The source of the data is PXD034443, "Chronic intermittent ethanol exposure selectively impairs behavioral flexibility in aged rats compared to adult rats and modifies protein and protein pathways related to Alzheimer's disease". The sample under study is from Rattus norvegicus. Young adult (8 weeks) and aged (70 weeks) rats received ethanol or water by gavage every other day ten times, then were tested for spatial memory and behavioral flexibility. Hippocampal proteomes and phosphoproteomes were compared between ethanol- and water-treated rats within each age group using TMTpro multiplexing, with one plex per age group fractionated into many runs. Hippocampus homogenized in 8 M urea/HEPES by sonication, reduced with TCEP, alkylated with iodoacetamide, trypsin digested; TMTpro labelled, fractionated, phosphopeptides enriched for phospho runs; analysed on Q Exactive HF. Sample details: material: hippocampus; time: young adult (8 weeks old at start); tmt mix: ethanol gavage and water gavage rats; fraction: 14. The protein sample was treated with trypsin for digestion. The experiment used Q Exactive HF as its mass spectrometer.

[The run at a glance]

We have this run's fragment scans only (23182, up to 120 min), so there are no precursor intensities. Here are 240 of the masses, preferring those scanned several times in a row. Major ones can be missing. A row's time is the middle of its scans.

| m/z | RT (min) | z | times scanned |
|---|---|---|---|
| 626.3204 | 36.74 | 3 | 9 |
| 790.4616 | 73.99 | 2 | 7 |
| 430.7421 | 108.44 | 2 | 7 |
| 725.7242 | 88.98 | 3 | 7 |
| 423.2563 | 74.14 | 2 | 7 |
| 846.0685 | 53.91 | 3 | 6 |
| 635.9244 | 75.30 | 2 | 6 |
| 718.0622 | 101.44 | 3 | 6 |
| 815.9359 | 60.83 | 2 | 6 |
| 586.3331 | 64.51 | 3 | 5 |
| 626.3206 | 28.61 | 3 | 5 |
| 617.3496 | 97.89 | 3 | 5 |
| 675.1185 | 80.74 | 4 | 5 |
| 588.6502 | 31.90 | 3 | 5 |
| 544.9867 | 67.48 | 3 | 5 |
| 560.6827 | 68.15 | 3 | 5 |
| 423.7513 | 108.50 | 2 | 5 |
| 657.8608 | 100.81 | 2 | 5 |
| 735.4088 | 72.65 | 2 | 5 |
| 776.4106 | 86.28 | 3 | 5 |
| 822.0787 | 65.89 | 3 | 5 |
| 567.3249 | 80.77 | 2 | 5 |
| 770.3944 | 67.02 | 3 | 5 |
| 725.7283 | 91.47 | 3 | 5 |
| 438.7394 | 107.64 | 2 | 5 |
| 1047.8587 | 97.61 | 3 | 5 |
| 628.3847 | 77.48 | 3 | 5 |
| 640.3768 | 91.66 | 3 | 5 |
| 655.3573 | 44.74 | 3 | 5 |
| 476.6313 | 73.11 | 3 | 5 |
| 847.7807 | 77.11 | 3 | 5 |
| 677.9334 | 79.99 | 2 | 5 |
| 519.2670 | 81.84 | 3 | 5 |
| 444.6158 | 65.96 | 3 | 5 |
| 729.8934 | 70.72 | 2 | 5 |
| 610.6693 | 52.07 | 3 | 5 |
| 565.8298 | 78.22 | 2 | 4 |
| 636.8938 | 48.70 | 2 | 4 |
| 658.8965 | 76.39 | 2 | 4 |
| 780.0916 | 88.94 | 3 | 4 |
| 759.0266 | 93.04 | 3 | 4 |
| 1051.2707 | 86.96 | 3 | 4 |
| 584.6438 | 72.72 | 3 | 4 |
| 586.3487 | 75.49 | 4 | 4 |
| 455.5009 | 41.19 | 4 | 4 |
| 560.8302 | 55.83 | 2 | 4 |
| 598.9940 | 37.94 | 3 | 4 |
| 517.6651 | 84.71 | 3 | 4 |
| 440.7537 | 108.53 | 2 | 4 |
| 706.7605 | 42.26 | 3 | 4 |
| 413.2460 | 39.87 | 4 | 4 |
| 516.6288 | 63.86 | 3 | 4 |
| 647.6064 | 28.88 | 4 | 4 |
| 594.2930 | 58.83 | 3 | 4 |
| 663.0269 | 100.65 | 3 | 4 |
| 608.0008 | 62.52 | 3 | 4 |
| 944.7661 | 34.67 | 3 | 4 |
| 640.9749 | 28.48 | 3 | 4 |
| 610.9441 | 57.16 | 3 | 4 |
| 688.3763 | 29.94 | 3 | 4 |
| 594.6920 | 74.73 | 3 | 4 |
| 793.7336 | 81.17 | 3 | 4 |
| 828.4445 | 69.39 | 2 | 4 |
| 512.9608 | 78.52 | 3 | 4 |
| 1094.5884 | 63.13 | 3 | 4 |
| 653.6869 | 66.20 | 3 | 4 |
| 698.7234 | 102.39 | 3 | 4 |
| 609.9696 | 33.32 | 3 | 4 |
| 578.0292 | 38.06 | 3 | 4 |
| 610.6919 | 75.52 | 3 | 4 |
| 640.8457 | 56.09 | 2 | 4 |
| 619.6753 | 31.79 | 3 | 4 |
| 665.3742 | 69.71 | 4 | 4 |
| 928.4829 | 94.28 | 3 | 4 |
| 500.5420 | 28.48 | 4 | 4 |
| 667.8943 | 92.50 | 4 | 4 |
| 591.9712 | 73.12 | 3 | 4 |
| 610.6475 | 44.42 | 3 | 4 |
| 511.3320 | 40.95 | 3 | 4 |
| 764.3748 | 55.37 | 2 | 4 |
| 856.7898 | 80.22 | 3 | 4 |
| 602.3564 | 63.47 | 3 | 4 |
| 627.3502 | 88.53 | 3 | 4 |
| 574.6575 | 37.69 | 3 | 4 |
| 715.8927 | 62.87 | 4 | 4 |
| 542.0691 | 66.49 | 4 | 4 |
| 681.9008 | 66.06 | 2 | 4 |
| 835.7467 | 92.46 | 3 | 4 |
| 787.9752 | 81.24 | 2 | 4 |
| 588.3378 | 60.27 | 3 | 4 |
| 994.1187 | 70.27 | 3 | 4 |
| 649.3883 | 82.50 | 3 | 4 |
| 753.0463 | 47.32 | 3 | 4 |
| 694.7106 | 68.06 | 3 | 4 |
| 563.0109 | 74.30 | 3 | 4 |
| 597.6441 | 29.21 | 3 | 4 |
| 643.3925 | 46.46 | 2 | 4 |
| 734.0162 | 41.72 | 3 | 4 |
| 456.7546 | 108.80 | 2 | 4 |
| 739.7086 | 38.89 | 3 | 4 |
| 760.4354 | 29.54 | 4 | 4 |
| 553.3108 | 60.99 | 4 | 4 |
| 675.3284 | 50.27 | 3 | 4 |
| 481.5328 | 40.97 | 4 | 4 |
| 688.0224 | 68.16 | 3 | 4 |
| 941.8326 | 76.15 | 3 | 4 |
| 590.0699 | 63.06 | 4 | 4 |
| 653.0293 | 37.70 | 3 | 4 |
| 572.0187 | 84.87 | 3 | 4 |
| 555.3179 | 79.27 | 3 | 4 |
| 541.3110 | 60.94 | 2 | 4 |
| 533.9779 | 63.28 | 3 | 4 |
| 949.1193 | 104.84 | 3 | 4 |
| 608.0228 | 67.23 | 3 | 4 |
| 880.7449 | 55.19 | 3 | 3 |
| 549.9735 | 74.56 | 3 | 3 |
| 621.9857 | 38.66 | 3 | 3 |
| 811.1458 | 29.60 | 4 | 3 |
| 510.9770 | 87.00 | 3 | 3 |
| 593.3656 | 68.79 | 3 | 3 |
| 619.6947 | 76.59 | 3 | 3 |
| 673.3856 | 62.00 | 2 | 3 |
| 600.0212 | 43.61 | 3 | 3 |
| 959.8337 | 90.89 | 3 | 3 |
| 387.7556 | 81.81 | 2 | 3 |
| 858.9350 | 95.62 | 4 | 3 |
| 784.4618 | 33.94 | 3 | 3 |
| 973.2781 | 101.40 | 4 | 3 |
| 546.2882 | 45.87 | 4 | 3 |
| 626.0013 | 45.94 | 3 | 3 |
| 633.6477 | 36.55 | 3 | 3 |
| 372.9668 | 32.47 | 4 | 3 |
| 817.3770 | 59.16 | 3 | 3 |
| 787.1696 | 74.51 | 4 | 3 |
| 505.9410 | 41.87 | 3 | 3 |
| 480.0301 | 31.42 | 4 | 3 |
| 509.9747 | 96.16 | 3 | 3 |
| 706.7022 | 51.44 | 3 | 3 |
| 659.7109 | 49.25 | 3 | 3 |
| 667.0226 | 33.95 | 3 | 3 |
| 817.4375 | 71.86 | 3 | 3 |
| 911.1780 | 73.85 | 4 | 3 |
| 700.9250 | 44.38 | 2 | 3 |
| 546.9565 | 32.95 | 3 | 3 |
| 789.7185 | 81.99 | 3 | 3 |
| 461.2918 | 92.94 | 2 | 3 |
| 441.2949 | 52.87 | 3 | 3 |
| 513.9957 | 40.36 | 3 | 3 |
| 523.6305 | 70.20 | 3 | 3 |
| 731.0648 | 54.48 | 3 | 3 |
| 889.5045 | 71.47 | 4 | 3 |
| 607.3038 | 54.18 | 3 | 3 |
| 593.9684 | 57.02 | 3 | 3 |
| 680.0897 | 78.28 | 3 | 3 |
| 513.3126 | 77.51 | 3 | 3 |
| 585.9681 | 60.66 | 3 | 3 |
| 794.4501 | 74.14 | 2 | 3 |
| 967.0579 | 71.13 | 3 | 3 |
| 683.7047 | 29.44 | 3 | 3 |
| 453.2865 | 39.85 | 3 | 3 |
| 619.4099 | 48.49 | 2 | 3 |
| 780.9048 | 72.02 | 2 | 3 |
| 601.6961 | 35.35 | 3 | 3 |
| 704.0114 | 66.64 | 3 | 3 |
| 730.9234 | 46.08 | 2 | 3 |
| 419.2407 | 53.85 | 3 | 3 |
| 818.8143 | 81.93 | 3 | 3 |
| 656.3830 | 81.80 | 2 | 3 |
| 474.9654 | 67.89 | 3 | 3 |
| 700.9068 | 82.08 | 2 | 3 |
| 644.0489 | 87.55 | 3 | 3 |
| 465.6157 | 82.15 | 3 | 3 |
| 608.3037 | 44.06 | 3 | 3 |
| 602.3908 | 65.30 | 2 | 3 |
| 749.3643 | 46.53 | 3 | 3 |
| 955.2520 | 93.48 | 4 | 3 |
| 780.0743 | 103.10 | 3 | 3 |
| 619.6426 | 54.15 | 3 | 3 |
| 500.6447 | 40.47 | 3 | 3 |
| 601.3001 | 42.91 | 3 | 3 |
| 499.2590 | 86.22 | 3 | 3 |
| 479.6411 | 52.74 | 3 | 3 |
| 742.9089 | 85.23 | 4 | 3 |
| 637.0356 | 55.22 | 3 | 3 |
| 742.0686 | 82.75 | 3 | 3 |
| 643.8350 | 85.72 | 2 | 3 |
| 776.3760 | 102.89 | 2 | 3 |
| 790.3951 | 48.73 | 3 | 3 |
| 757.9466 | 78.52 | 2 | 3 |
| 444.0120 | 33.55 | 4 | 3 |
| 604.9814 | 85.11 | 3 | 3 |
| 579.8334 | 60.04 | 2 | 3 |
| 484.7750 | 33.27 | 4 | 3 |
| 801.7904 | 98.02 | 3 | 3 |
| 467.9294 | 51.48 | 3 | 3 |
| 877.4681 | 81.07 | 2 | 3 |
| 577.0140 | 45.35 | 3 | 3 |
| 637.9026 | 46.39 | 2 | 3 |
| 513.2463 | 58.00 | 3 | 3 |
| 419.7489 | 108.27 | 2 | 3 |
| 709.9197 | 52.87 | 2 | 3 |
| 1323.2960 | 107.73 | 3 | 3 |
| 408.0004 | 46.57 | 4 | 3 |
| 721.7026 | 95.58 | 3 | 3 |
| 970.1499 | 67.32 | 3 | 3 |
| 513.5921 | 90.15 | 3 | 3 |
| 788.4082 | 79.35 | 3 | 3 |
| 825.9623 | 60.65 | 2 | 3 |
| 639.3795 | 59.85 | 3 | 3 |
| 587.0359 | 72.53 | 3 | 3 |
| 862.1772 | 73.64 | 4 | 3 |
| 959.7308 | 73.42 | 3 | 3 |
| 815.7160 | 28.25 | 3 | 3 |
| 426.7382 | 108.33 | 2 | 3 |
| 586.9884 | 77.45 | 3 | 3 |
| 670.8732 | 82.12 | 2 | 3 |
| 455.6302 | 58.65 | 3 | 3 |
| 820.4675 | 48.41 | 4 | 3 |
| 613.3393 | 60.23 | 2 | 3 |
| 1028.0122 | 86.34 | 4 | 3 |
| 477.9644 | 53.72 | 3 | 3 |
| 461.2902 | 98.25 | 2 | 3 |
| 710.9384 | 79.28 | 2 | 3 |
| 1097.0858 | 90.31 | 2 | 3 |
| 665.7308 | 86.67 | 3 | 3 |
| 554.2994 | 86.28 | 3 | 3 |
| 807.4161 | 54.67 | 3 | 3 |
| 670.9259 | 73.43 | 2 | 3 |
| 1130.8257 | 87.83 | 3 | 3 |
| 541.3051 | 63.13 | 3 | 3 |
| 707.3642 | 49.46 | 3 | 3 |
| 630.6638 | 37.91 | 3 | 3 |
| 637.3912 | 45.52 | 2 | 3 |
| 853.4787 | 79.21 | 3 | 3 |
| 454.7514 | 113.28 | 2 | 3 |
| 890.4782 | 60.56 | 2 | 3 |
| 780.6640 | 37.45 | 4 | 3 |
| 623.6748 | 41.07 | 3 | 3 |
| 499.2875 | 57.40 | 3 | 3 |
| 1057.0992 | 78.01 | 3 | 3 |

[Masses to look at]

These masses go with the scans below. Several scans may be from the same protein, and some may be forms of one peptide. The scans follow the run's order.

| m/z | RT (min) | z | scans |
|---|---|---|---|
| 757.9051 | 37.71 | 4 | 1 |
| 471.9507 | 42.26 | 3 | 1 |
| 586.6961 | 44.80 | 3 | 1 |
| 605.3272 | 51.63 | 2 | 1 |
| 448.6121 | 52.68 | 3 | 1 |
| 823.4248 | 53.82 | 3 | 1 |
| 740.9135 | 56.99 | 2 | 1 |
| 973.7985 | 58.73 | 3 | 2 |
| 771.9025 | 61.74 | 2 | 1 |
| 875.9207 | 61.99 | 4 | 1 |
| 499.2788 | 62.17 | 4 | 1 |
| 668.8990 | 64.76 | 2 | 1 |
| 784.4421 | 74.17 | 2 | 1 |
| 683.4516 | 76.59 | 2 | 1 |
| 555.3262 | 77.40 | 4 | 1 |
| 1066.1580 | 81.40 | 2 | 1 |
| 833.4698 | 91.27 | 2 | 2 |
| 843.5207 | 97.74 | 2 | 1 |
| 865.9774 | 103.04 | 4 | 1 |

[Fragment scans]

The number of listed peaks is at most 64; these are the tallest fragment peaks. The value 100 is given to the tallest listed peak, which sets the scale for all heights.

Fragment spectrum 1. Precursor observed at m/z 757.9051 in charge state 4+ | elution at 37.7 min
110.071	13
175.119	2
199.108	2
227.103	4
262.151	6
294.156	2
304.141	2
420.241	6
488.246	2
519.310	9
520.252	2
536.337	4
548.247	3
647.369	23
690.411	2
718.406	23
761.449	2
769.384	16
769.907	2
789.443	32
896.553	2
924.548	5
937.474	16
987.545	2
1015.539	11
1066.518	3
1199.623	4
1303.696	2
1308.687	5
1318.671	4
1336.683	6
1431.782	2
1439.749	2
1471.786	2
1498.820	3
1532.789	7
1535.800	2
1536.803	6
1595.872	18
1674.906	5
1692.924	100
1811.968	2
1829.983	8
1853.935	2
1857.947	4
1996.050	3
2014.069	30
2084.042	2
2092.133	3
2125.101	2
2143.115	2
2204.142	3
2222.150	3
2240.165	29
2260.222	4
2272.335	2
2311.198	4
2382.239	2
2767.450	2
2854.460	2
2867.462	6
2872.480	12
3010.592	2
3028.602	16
Possible identities: {"(+304.21)-DVQAAPEPSHPPK(+304.21)EPAPPSPESR": 0.99}
Interpreted peaks:
- imm(H), 110.071
- y1, 175.119
- int. PE-CO, 199.108
- int. PE, 227.103
- y2, 262.151
- b1, 420.241
- y4, 488.246
- b2, 519.310
- int. PEPSH, 548.247
- b3, 647.369
- a4, 690.411
- b4, 718.406
- a5, 761.449
- y7, 769.384
- b5, 789.443
- int. PPK(+304.21)EPA, 924.548
- y9, 937.474
- a7, 987.545
- b7, 1015.539
- y10, 1066.518
- b9, 1199.623
- a10, 1308.687
- b10-H2O, 1318.671
- b10, 1336.683
- y11, 1498.820
- y12, 1595.872
- y13-H2O, 1674.906
- y13, 1692.924
- y14-H2O, 1811.968
- y14, 1829.983
- y16-H2O, 1996.050
- y16, 2014.069
- b14, 2092.133
- y17-H2O, 2125.101
- y17, 2143.115
- y18-H2O, 2222.150
- y18, 2240.165
- b16, 2260.222
- y19, 2311.198
- y20, 2382.239
- b21, 2767.450
- precursor, 3028.602

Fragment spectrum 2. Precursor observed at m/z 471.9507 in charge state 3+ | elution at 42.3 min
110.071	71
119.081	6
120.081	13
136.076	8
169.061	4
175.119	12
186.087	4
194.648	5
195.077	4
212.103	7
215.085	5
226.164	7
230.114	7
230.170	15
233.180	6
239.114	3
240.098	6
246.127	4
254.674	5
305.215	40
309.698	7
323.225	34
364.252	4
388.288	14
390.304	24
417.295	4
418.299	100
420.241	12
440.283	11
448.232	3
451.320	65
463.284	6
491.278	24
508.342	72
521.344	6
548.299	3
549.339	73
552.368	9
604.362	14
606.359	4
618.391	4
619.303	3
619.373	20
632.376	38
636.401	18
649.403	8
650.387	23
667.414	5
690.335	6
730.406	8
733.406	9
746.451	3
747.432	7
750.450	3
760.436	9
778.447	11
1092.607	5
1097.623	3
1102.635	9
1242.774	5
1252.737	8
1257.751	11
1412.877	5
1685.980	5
Possible identities: {"(+304.21)-IMTQQGK(+304.21)": 0.99}
Interpreted peaks:
- int. QG, 186.087
- int. TQ-H2O, 212.103
- y1^2, 226.164
- int. TQ, 230.114
- y2^2, 254.674
- whole tag, 305.215
- a1, 390.304
- b1, 418.299
- y1, 451.320
- y2, 508.342
- a2, 521.344
- b2, 549.339
- y3-H2O, 618.391
- y3-NH3, 619.373
- b3-H2O, 632.376
- y3, 636.401
- b3, 650.387
- y4-H2O, 746.451
- y4-NH3, 747.432
- a4, 750.450
- b4-H2O, 760.436
- b4, 778.447

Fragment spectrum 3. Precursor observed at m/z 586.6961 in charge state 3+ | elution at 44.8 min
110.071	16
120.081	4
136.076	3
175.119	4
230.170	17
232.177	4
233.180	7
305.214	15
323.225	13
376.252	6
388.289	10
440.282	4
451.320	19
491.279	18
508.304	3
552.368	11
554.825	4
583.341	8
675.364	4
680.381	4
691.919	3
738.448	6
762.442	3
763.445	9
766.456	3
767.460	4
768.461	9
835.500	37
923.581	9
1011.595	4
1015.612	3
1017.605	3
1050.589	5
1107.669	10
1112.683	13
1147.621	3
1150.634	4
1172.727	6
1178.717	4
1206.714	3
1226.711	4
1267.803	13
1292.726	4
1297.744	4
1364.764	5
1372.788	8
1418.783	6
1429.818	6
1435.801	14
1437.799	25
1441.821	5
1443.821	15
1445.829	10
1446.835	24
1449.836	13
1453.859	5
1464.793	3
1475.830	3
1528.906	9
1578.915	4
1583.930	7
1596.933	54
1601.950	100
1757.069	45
Possible identities: {"(+304.21)-ADK(+304.21)PWTK(+304.21)": 0.99}
Interpreted peaks:
- whole tag, 305.214
- b1, 376.252
- y1, 451.320
- b2, 491.279
- y2, 552.368
- y6^2, 691.919
- y3, 738.448
- y4, 835.500
- b3, 923.581
- a5, 1178.717
- b5, 1206.714
- y5, 1267.803

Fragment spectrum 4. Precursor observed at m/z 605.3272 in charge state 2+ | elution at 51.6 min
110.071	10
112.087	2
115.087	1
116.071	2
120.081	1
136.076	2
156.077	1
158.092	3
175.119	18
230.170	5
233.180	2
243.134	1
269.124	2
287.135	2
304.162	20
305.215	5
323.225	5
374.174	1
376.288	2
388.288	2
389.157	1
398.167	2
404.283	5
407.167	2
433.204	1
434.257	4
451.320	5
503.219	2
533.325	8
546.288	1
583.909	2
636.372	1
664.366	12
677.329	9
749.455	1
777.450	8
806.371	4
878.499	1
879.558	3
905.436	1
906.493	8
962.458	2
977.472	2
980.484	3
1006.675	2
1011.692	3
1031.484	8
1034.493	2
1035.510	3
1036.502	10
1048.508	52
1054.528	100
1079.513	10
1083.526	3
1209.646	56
Possible identities: {"(+304.21)-VEMLEER": 0.99}
Interpreted peaks:
- imm(R-NH3), 112.087
- y1-NH3, 158.092
- y1, 175.119
- y2-NH3, 287.135
- y2, 304.162
- whole tag, 305.215
- int. EML, 374.174
- a1, 376.288
- b1, 404.283
- y3, 433.204
- int. EMLE, 503.219
- b2, 533.325
- y4, 546.288
- a3, 636.372
- b3, 664.366
- y5, 677.329
- a4, 749.455
- b4, 777.450
- y6, 806.371
- a5, 878.499
- b5, 906.493
- precursor, 1209.646

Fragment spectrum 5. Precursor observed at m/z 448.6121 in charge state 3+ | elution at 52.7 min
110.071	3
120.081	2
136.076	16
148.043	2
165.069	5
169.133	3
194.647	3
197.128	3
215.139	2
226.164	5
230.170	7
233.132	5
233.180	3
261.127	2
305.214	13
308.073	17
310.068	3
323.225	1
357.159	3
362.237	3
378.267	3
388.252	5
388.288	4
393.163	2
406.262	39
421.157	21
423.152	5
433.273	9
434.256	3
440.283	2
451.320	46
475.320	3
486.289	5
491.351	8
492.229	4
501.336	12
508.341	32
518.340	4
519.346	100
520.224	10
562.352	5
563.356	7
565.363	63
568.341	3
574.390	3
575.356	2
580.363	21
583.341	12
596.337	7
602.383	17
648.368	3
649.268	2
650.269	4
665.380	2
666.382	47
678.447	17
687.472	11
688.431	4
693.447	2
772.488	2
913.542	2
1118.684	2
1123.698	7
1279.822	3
Possible identities: {"(+304.21)-TIM(+15.99)IGGK(+304.21)": 0.90, "(+304.21)-TLM(+15.99)LGGK(+304.21)": 0.05}
Leucine and isoleucine cannot be told apart here.
Interpreted peaks, assuming the first:
- y1^2, 226.164
- int. IM(+15.99)-CO, 233.132
- int. IM(+15.99), 261.127
- whole tag, 305.214
- a1, 378.267
- b1, 406.262
- y1, 451.320
- a2, 491.351
- b2-H2O, 501.336
- y2, 508.341
- b2, 519.346
- y3, 565.363
- b3-CH4SO, 602.383
- b3-H2O, 648.368
- b3, 666.382
- y4, 678.447
- b5-CH4SO, 772.488

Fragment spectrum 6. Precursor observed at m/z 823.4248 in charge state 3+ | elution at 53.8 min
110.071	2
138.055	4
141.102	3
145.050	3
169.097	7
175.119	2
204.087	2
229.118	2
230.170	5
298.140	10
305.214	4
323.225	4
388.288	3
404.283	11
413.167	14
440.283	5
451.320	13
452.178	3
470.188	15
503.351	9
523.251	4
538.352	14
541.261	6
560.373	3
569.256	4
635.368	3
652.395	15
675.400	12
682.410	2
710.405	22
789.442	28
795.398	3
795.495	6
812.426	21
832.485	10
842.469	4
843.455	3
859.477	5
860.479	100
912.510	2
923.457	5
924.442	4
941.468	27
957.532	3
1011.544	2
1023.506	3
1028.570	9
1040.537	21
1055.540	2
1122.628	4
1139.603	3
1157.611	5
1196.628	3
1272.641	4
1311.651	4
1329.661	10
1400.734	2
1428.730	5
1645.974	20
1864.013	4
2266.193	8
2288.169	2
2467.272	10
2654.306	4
Possible identities: {"(+304.21)-VVGDNAPAEDGVVEC(+57.02)NSK(+304.21)": 0.99}
Interpreted peaks:
- int. AP-CO, 141.102
- int. AP, 169.097
- int. VE, 229.118
- int. PAE, 298.140
- whole tag, 305.214
- b1, 404.283
- int. PAED, 413.167
- y1, 451.320
- int. PAEDG, 470.188
- b2, 503.351
- y2, 538.352
- b3, 560.373
- int. PAEDGV, 569.256
- y3-NH3, 635.368
- y3, 652.395
- b4, 675.400
- b5, 789.442
- y4-NH3, 795.398
- y4, 812.426
- a6, 832.485
- b6-H2O, 842.469
- b6-NH3, 843.455
- b6, 860.479
- y5-H2O, 923.457
- y5-NH3, 924.442
- y5, 941.468
- b7, 957.532
- b8-NH3, 1011.544
- y6-NH3, 1023.506
- b8, 1028.570
- y6, 1040.537
- y7, 1139.603
- b9, 1157.611
- y8, 1196.628
- b10, 1272.641
- y9, 1311.651
- b11, 1329.661
- a12, 1400.734
- b12, 1428.730

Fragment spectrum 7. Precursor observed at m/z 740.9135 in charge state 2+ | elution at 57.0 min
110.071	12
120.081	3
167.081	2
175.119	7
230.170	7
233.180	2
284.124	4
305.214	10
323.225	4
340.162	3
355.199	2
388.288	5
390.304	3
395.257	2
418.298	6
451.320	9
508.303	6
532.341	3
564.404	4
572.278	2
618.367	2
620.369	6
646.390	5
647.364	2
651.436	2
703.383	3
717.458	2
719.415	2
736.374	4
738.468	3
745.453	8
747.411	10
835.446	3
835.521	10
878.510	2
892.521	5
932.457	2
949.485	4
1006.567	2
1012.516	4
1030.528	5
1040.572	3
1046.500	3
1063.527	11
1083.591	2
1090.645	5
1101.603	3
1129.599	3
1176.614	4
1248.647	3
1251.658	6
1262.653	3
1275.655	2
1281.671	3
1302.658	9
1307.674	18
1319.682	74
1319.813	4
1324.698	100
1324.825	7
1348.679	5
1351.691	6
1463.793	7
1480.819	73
Possible identities: {"(+304.21)-LNNVFNTQAR": 0.90}
Interpreted peaks:
- imm(F), 120.081
- y1, 175.119
- whole tag, 305.214
- a1, 390.304
- b1, 418.298
- b2, 532.341
- y5-NH3, 572.278
- b3, 646.390
- a4, 717.458
- y6, 736.374
- b4, 745.453
- y7, 835.446
- b5, 892.521
- y8-NH3, 932.457
- y8, 949.485
- b6, 1006.567
- y9-NH3, 1046.500
- y9, 1063.527
- precursor, 1480.819

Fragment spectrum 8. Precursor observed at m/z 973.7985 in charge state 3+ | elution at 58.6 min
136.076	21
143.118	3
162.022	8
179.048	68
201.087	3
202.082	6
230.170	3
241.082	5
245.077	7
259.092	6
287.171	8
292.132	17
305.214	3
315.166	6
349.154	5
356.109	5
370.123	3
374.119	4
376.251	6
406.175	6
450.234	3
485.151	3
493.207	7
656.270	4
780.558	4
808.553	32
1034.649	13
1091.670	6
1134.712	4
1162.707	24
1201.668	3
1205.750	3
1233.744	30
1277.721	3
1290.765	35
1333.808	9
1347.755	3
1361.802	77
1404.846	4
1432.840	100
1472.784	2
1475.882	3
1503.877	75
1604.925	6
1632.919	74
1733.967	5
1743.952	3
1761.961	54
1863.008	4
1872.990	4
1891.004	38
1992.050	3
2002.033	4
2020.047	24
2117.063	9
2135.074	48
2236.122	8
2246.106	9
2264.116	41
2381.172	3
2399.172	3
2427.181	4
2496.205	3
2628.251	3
Possible identities: {"(+304.21)-AK(+304.21)PEGAAGAAAEEEEDEYSGGLC(+57.02)": 0.99}
Interpreted peaks:
- imm(Y), 136.076
- y1, 179.048
- int. AE, 201.087
- int. SGG, 202.082
- int. EE-H2O, 241.082
- int. ED, 245.077
- int. EE, 259.092
- y2, 292.132
- whole tag, 305.214
- int. SGGL, 315.166
- y3, 349.154
- int. EED-H2O, 356.109
- int. EED, 374.119
- b1, 376.251
- y4, 406.175
- y5, 493.207
- y6, 656.270
- a2, 780.558
- b2, 808.553
- b4, 1034.649
- b5, 1091.670
- a6, 1134.712
- b6, 1162.707
- a7, 1205.750
- b7, 1233.744
- b8, 1290.765
- a9, 1333.808
- b9, 1361.802
- a10, 1404.846
- b10, 1432.840
- a11, 1475.882
- b11, 1503.877
- a12, 1604.925
- b12, 1632.919
- a13, 1733.967
- b13-H2O, 1743.952
- b13, 1761.961
- a14, 1863.008
- b14-H2O, 1872.990
- b14, 1891.004
- a15, 1992.050
- b15-H2O, 2002.033
- b15, 2020.047
- b16-H2O, 2117.063
- b16, 2135.074
- a17, 2236.122
- b17-H2O, 2246.106
- b17, 2264.116
- a18, 2399.172
- b18, 2427.181
- b19-H2O, 2496.205
- b21, 2628.251

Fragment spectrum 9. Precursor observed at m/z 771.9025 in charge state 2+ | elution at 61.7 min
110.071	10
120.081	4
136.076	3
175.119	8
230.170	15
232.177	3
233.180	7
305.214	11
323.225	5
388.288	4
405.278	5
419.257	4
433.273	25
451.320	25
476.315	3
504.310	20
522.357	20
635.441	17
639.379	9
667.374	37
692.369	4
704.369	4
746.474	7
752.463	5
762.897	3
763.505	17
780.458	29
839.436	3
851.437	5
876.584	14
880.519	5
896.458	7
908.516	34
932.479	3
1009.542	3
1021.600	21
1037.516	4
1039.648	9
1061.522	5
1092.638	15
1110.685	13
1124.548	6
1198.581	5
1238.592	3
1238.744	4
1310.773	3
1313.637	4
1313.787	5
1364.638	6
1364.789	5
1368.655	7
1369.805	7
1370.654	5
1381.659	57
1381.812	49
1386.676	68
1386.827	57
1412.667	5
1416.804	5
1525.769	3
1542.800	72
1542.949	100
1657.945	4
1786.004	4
Possible identities: {"(+304.21)-NSWFGISGSQR": 0.90}
Interpreted peaks:
- imm(F), 120.081
- y1, 175.119
- whole tag, 305.214
- b1, 419.257
- b3, 692.369
- y7, 704.369
- precursor-H2O^2, 762.897
- b4, 839.436
- y8, 851.437
- b5, 896.458
- b6, 1009.542
- y9, 1037.516
- y10, 1124.548
- precursor, 1542.800
Probable co-eluting peptide: (+304.21)-QAYIQLAK(+304.21) [z=2] - y1 451.320, b2 504.310, y2 522.357, y3 635.441, b3 667.374, b4 780.458, y5 876.584, b5 908.516, b6 1021.600, y6 1039.648, b7 1092.638, y7 1110.685

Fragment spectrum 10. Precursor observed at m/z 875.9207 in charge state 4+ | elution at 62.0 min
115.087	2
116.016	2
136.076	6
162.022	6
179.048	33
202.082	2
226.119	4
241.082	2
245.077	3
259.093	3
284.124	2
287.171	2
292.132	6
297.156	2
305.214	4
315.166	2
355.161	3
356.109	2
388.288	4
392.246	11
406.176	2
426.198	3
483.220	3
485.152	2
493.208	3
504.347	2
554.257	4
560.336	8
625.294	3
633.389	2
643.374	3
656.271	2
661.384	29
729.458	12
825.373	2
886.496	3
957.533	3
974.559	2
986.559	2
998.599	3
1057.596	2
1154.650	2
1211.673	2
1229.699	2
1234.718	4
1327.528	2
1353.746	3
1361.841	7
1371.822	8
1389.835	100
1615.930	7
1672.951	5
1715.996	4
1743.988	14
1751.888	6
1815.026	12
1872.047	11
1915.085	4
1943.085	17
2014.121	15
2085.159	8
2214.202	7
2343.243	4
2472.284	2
Against scan 8, the neutral mass is about 581.28 Da heavier. Recurring here: that scan's y1, y2, y4, y5 and y6. Shifted by that mass: that scan's b1 to 957.533 (b7 here), b2 to 1389.835 (b8 here), b4 to 1615.930 (b10 here), b5 to 1672.951 (b11 here), b6 to 1743.988 (b12 here).
Possible identities: {"(+304.21)-SPATPQAK(+304.21)PEGAAGAAAEEEEDEYSGGLC(+57.02)": 0.99}
Interpreted peaks:
- imm(Y), 136.076
- y1, 179.048
- int. SGG, 202.082
- int. PQ, 226.119
- int. EE-H2O, 241.082
- int. ED, 245.077
- int. EE, 259.093
- int. PEG, 284.124
- y2, 292.132
- int. PQA, 297.156
- whole tag, 305.214
- int. SGGL, 315.166
- int. PEGA, 355.161
- b1, 392.246
- y4, 406.176
- int. PEGAA, 426.198
- int. PEGAAG, 483.220
- y5, 493.208
- int. AK(+304.21), 504.347
- b3, 560.336
- a4, 633.389
- b4-H2O, 643.374
- y6, 656.271
- b4, 661.384
- int. PQAK(+304.21), 729.458
- b6, 886.496
- b7, 957.533
- a8, 1361.841
- b8-H2O, 1371.822
- b8, 1389.835
- b10, 1615.930
- b11, 1672.951
- a12, 1715.996
- b12, 1743.988
- b13, 1815.026
- b14, 1872.047
- a15, 1915.085
- b15, 1943.085
- b16, 2014.121
- b17, 2085.159
- b18, 2214.202
- b19, 2343.243
- b20, 2472.284

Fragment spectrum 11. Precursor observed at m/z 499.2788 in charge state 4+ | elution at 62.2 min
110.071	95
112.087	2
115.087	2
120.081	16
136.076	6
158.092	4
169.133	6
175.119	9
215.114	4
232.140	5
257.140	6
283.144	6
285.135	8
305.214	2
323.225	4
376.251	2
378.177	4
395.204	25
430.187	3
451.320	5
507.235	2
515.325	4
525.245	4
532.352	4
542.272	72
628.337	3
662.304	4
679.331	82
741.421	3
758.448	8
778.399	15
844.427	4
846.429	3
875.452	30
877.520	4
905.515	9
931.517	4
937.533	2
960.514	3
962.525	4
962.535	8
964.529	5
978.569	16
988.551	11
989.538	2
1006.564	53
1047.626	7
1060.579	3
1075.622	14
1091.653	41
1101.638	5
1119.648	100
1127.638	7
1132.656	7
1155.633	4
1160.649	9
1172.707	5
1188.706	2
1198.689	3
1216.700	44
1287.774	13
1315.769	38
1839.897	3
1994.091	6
Possible identities: {"(+304.21)-ARPEFTLPVHFYGR": 0.99}
Interpreted peaks:
- imm(H), 110.071
- imm(R-NH3), 112.087
- imm(F), 120.081
- imm(Y), 136.076
- y1-NH3, 158.092
- y1, 175.119
- y2-NH3, 215.114
- y2, 232.140
- int. HF-CO, 257.140
- int. HF, 285.135
- whole tag, 305.214
- b1, 376.251
- y3-NH3, 378.177
- y3, 395.204
- b2-NH3, 515.325
- y4-NH3, 525.245
- b2, 532.352
- y4, 542.272
- y5-NH3, 662.304
- y5, 679.331
- b4-NH3, 741.421
- b4, 758.448
- y6, 778.399
- y7, 875.452
- a5, 877.520
- b5, 905.515
- a6, 978.569
- b6-NH3, 989.538
- b6, 1006.564
- a7, 1091.653
- b7-H2O, 1101.638
- b7, 1119.648
- a8, 1188.706
- b8-H2O, 1198.689
- b8, 1216.700
- a9, 1287.774
- b9, 1315.769
- precursor, 1994.091

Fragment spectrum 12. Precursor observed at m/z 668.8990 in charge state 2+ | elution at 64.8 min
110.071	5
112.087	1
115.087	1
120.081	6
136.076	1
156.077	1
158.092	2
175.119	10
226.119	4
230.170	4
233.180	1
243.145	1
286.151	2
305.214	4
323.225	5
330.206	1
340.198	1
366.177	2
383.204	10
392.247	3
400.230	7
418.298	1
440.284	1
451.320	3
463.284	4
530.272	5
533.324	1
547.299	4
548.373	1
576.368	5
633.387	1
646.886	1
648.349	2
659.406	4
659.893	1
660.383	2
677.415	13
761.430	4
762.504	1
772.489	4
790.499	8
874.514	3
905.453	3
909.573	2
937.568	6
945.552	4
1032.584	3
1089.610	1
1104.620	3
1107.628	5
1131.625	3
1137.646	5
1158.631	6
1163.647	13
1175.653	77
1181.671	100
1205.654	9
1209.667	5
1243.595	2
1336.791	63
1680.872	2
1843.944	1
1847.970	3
Possible identities: {"(+304.21)-SAITIFPQR": 0.99}
Interpreted peaks:
- imm(R-NH3), 112.087
- imm(F), 120.081
- y1-NH3, 158.092
- y1, 175.119
- y2-NH3, 286.151
- whole tag, 305.214
- y3-NH3, 383.204
- b1, 392.247
- y3, 400.230
- b2, 463.284
- y4-NH3, 530.272
- y4, 547.299
- a3, 548.373
- b3, 576.368
- b4-H2O, 659.406
- precursor-H2O^2, 659.893
- y5, 660.383
- b4, 677.415
- y6, 761.430
- a5, 762.504
- b5-H2O, 772.489
- b5, 790.499
- y7, 874.514
- a6, 909.573
- b6, 937.568
- y8, 945.552
- precursor, 1336.791

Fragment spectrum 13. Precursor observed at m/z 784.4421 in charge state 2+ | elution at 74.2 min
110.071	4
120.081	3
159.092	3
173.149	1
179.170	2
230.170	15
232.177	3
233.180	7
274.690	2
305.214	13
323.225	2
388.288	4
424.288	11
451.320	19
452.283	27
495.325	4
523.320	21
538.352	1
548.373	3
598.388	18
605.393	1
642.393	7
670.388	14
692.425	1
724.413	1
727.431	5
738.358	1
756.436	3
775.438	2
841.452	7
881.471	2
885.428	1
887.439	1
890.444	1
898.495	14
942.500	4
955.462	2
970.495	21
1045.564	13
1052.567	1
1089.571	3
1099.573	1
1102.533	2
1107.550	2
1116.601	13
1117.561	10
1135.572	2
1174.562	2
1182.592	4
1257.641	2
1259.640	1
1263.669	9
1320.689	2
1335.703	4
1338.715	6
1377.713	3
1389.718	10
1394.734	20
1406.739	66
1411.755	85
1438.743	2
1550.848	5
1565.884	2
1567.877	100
Possible identities: {"(+304.21)-FAFNGEFK(+304.21)": 0.99}
Interpreted peaks:
- imm(F), 120.081
- whole tag, 305.214
- a1, 424.288
- y1, 451.320
- b1, 452.283
- a2, 495.325
- b2, 523.320
- y2, 598.388
- a3, 642.393
- b3, 670.388
- y3, 727.431
- precursor-H2O^2, 775.438
- b5, 841.452
- y5-NH3, 881.471
- y5, 898.495
- a6, 942.500
- b6, 970.495
- y6, 1045.564
- a7, 1089.571
- y7, 1116.601
- b7, 1117.561
- precursor, 1567.877

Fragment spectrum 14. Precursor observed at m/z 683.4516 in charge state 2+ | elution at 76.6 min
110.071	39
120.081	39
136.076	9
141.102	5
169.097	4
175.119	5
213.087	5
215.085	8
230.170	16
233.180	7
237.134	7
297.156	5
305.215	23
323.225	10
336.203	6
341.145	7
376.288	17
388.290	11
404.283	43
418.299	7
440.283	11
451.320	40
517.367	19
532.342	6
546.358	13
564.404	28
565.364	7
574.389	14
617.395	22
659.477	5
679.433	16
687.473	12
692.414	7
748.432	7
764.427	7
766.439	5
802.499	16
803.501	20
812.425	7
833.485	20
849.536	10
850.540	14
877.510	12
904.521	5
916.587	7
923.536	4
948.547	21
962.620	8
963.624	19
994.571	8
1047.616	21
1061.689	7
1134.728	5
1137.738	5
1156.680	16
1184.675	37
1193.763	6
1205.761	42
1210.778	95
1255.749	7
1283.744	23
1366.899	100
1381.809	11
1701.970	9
Possible identities: {"(+304.21)-VIGIDLK(+304.21)": 0.50, "(+304.21)-VLGLDLK(+304.21)": 0.50}
Leucine and isoleucine cannot be told apart here.
Interpreted peaks, assuming the first:
- whole tag, 305.215
- a1, 376.288
- b1, 404.283
- y1, 451.320
- b2, 517.367
- y2, 564.404
- b3, 574.389
- a4, 659.477
- y3, 679.433
- b4, 687.473
- b5, 802.499
- y5, 849.536
- y6, 962.620

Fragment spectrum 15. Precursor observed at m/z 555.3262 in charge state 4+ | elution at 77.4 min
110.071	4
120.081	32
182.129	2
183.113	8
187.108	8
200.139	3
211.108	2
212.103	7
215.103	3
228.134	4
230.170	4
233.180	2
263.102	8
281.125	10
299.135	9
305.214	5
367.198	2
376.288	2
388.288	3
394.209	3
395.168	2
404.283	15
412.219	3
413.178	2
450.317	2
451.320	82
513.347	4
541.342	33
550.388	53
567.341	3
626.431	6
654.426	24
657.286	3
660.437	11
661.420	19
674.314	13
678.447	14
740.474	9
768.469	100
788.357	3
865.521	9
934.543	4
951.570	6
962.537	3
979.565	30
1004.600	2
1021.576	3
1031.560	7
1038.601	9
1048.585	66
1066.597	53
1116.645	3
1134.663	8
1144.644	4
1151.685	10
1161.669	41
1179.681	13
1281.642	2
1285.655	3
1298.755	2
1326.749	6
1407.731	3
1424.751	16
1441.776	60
Possible identities: {"(+304.21)-VHINPNSLFDVQVK(+304.21)": 0.99}
Interpreted peaks:
- imm(H), 110.071
- imm(F), 120.081
- int. DV-CO, 187.108
- int. IN-CO, 200.139
- int. NP, 212.103
- int. DV, 215.103
- int. IN, 228.134
- int. FD, 263.102
- int. PNS-H2O, 281.125
- int. PNS, 299.135
- whole tag, 305.214
- a1, 376.288
- b1, 404.283
- int. PNSL, 412.219
- int. NPNS, 413.178
- y1, 451.320
- a2, 513.347
- b2, 541.342
- y2, 550.388
- a3, 626.431
- b3, 654.426
- y3-H2O, 660.437
- y3-NH3, 661.420
- int. PNSLFD, 674.314
- y3, 678.447
- a4, 740.474
- b4, 768.469
- b5, 865.521
- a6, 951.570
- b6-NH3, 962.537
- b6, 979.565
- a7, 1038.601
- b7-H2O, 1048.585
- b7, 1066.597
- a8, 1151.685
- b8-H2O, 1161.669
- b8, 1179.681
- a9, 1298.755
- b9, 1326.749
- b10-NH3, 1424.751
- b10, 1441.776

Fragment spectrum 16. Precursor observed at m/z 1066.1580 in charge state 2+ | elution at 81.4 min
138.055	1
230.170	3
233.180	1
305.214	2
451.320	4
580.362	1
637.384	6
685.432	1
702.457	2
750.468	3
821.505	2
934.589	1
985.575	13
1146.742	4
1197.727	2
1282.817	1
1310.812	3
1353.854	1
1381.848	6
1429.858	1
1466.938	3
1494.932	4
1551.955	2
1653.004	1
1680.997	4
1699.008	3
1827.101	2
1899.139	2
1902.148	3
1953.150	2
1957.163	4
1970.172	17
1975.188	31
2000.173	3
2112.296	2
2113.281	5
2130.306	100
Possible identities: {"(+304.21)-AGLRPADVILAIGEK(+304.21)": 0.99}
Interpreted peaks:
- whole tag, 305.214
- y1, 451.320
- y2, 580.362
- y3, 637.384
- b4-NH3, 685.432
- b4, 702.457
- y4, 750.468
- y5, 821.505
- y6, 934.589
- b7, 985.575
- y8, 1146.742
- b9, 1197.727
- a10, 1282.817
- b10, 1310.812
- a11, 1353.854
- b11, 1381.848
- y11, 1429.858
- a12, 1466.938
- b12, 1494.932
- b13, 1551.955
- a14, 1653.004
- b14, 1680.997

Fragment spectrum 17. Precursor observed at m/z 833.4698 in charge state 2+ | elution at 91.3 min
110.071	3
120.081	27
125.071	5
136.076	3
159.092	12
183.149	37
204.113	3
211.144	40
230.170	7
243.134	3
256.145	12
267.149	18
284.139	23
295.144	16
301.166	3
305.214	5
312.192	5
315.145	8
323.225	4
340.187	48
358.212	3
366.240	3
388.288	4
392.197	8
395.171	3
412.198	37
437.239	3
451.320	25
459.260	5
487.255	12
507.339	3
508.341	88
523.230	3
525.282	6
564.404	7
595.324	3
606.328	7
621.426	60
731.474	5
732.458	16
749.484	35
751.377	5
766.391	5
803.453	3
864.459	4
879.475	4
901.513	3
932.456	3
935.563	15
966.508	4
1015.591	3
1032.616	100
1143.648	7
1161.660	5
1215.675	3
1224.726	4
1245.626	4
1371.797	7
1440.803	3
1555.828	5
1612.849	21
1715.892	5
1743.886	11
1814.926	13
Possible identities: {"FFPLEPWQIGK(+304.21)": 0.99}
Interpreted peaks:
- imm(F), 120.081
- imm(W), 159.092
- int. PL-CO, 183.149
- int. PL, 211.144
- int. LE, 243.134
- int. PW-CO, 256.145
- a2, 267.149
- int. PW, 284.139
- b2, 295.144
- whole tag, 305.214
- int. WQ, 315.145
- int. PLE, 340.187
- int. FPL, 358.212
- b3, 392.197
- int. PWQ, 412.198
- int. PLEP, 437.239
- y1, 451.320
- int. FPLE, 487.255
- y2, 508.341
- int. PWQI, 525.282
- y3, 621.426
- y4-H2O, 731.474
- y4-NH3, 732.458
- y4, 749.484
- int. PLEPWQ, 751.377
- y5, 935.563
- y6-NH3, 1015.591
- y6, 1032.616
- y7-H2O, 1143.648
- y7, 1161.660
- y9, 1371.797

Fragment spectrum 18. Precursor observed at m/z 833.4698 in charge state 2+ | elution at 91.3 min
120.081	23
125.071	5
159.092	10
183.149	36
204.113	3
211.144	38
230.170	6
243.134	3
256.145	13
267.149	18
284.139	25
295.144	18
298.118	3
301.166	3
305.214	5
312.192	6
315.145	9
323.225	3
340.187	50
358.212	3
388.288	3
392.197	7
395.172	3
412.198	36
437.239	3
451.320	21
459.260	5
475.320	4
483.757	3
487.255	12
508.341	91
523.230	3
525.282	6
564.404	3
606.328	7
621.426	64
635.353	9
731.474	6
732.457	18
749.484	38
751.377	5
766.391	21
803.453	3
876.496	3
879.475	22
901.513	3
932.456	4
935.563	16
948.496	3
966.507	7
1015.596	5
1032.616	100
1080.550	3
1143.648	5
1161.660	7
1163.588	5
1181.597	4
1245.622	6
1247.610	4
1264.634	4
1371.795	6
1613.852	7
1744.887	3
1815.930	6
Same precursor as scan 17 and at about the same time. The peaks in common include that scan's y1, y2, y3, y4, y5, y6, y7 and y9.
Possible identities: {"FFPLEPWQIGK(+304.21)": 0.99}
Interpreted peaks:
- imm(F), 120.081
- imm(W), 159.092
- int. PL-CO, 183.149
- int. PL, 211.144
- int. LE, 243.134
- int. PW-CO, 256.145
- a2, 267.149
- int. PW, 284.139
- b2, 295.144
- whole tag, 305.214
- int. WQ, 315.145
- int. PLE, 340.187
- int. FPL, 358.212
- b3, 392.197
- int. PWQ, 412.198
- int. PLEP, 437.239
- y1, 451.320
- int. FPLE, 487.255
- y2, 508.341
- int. PWQI, 525.282
- y3, 621.426
- y4-H2O, 731.474
- y4-NH3, 732.457
- y4, 749.484
- int. PLEPWQ, 751.377
- y5, 935.563
- y6-NH3, 1015.596
- y6, 1032.616
- y7-H2O, 1143.648
- y7, 1161.660
- y9, 1371.795

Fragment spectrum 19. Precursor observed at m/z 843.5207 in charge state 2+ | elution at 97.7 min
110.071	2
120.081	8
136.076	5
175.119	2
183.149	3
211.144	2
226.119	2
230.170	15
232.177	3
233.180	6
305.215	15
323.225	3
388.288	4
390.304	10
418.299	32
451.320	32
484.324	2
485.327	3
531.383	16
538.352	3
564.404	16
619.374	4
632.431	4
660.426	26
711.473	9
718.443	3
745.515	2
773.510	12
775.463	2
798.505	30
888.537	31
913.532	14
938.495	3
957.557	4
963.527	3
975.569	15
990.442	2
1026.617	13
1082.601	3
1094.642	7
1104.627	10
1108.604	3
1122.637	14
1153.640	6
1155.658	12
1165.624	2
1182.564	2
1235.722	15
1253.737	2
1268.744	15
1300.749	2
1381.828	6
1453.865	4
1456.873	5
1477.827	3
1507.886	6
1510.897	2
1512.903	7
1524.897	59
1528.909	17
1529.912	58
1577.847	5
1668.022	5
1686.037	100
Possible identities: {"(+304.21)-LLELDSFLK(+304.21)": 0.99}
Interpreted peaks:
- imm(F), 120.081
- whole tag, 305.215
- a1, 390.304
- b1, 418.299
- y1, 451.320
- b2, 531.383
- y2, 564.404
- a3, 632.431
- b3, 660.426
- y3, 711.473
- a4, 745.515
- b4, 773.510
- y4, 798.505
- b5, 888.537
- y5, 913.532
- b6-H2O, 957.557
- b6, 975.569
- y6, 1026.617
- a7, 1094.642
- b7-H2O, 1104.627
- b7, 1122.637
- y7, 1155.658
- b8, 1235.722
- y8, 1268.744
- precursor, 1686.037

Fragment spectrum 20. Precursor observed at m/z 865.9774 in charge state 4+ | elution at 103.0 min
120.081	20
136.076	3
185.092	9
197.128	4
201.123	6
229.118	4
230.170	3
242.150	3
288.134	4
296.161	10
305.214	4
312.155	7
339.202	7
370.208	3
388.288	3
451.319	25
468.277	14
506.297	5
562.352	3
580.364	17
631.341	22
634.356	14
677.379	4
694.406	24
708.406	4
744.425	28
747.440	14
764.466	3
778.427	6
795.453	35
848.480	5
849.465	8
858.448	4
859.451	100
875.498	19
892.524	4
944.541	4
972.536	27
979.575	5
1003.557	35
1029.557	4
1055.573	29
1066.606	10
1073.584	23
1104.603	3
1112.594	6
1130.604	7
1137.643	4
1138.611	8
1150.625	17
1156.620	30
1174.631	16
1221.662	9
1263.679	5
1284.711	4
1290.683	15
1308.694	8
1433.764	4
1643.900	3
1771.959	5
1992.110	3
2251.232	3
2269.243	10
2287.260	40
Possible identities: {"(+304.21)-YYLDITTPPTPLQLQQFASLATNEK(+304.21)": 0.99}
Interpreted peaks:
- imm(F), 120.081
- imm(Y), 136.076
- int. SL, 201.123
- int. LD, 229.118
- int. LQ, 242.150
- int. TPP, 296.161
- whole tag, 305.214
- int. PLQ, 339.202
- int. QLQ, 370.208
- y1, 451.319
- b1, 468.277
- int. PPTPL, 506.297
- y2-H2O, 562.352
- y2, 580.364
- b2, 631.341
- int. PPTPLQ, 634.356
- y3-NH3, 677.379
- y3, 694.406
- int. PLQLQQ, 708.406
- b3, 744.425
- y4-NH3, 778.427
- y4, 795.453
- y5-H2O, 848.480
- y5-NH3, 849.465
- b4, 859.451
- a5, 944.541
- b5, 972.536
- y6, 979.575
- b6-H2O, 1055.573
- y7, 1066.606
- b6, 1073.584
- y8, 1137.643
- b7-H2O, 1156.620
- b7, 1174.631
- y9, 1284.711
- y15, 1992.110
- y18-H2O, 2269.243
- y18, 2287.260

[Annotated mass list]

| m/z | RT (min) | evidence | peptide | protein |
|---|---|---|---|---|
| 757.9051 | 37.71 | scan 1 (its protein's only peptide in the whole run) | (+304.21)-DVQAAPEPSHPPK(+304.21)EPAPPSPESR | Acbd4 (rests on one peptide) |
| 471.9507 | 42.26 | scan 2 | (+304.21)-IMTQQGK(+304.21) | Nos1 |
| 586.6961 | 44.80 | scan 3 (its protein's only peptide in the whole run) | (+304.21)-ADK(+304.21)PWTK(+304.21) | Phactr4 (rests on one peptide) |
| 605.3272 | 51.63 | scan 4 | (+304.21)-VEMLEER | Nos1 |
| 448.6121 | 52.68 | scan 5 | (+304.21)-TIM(+15.99)IGGK(+304.21) | Pygm |
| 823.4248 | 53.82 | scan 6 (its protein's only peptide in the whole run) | (+304.21)-VVGDNAPAEDGVVEC(+57.02)NSK(+304.21) | Ndrg4 (rests on one peptide) |
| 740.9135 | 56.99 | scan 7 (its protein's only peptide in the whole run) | (+304.21)-LNNVFNTQAR | Smpd3 (rests on one peptide) |
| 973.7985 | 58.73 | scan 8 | (+304.21)-AK(+304.21)PEGAAGAAAEEEEDEYSGGLC(+57.02) | Napg |
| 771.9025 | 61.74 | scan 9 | (+304.21)-NSWFGISGSQR | Htra2 |
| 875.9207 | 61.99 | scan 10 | (+304.21)-SPATPQAK(+304.21)PEGAAGAAAEEEEDEYSGGLC(+57.02) | Napg |
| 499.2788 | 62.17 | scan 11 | (+304.21)-ARPEFTLPVHFYGR | Pygm |
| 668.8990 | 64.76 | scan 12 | (+304.21)-SAITIFPQR | Nos1 |
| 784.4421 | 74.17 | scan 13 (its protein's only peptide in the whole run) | (+304.21)-FAFNGEFK(+304.21) | Ppa2 (rests on one peptide) |
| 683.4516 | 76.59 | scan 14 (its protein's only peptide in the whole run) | (+304.21)-VIGIDLK(+304.21) (I or L uncertain) | Aifm2 (rests on one peptide) |
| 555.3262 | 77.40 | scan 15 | (+304.21)-VHINPNSLFDVQVK(+304.21) | Pygm |
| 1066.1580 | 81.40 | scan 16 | (+304.21)-AGLRPADVILAIGEK(+304.21) | Htra2 |
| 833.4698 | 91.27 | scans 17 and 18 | FFPLEPWQIGK(+304.21) | Ddt |
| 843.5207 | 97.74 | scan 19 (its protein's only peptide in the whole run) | (+304.21)-LLELDSFLK(+304.21) | Psme3 (rests on one peptide) |
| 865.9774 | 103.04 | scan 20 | (+304.21)-YYLDITTPPTPLQLQQFASLATNEK(+304.21) | Nos1 |

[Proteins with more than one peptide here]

- Scans 2, 4, 12 and 20: 4 peptides of Nitric oxide synthase 1 (Nos1, P29476). These scans cover residues 457-465, 1063-1069, 1096-1120 and 1365-1371 of its 1429 residues.
- Scans 5, 11 and 15: 3 peptides of Glycogen phosphorylase, muscle form (Pygm, P09812). These scans cover residues 193-206, 556-569 and 603-609 of its 842 residues.
- Scans 8 and 10: 2 peptides of Gamma-soluble NSF attachment protein (Napg, A6IXL2). These scans cover residues 284-312 of its 312 residues.
- Scans 9 and 16: 2 peptides of Serine protease HTRA2, mitochondrial (Htra2, F7FLZ6). These scans cover residues 349-359 and 405-419 of its 458 residues.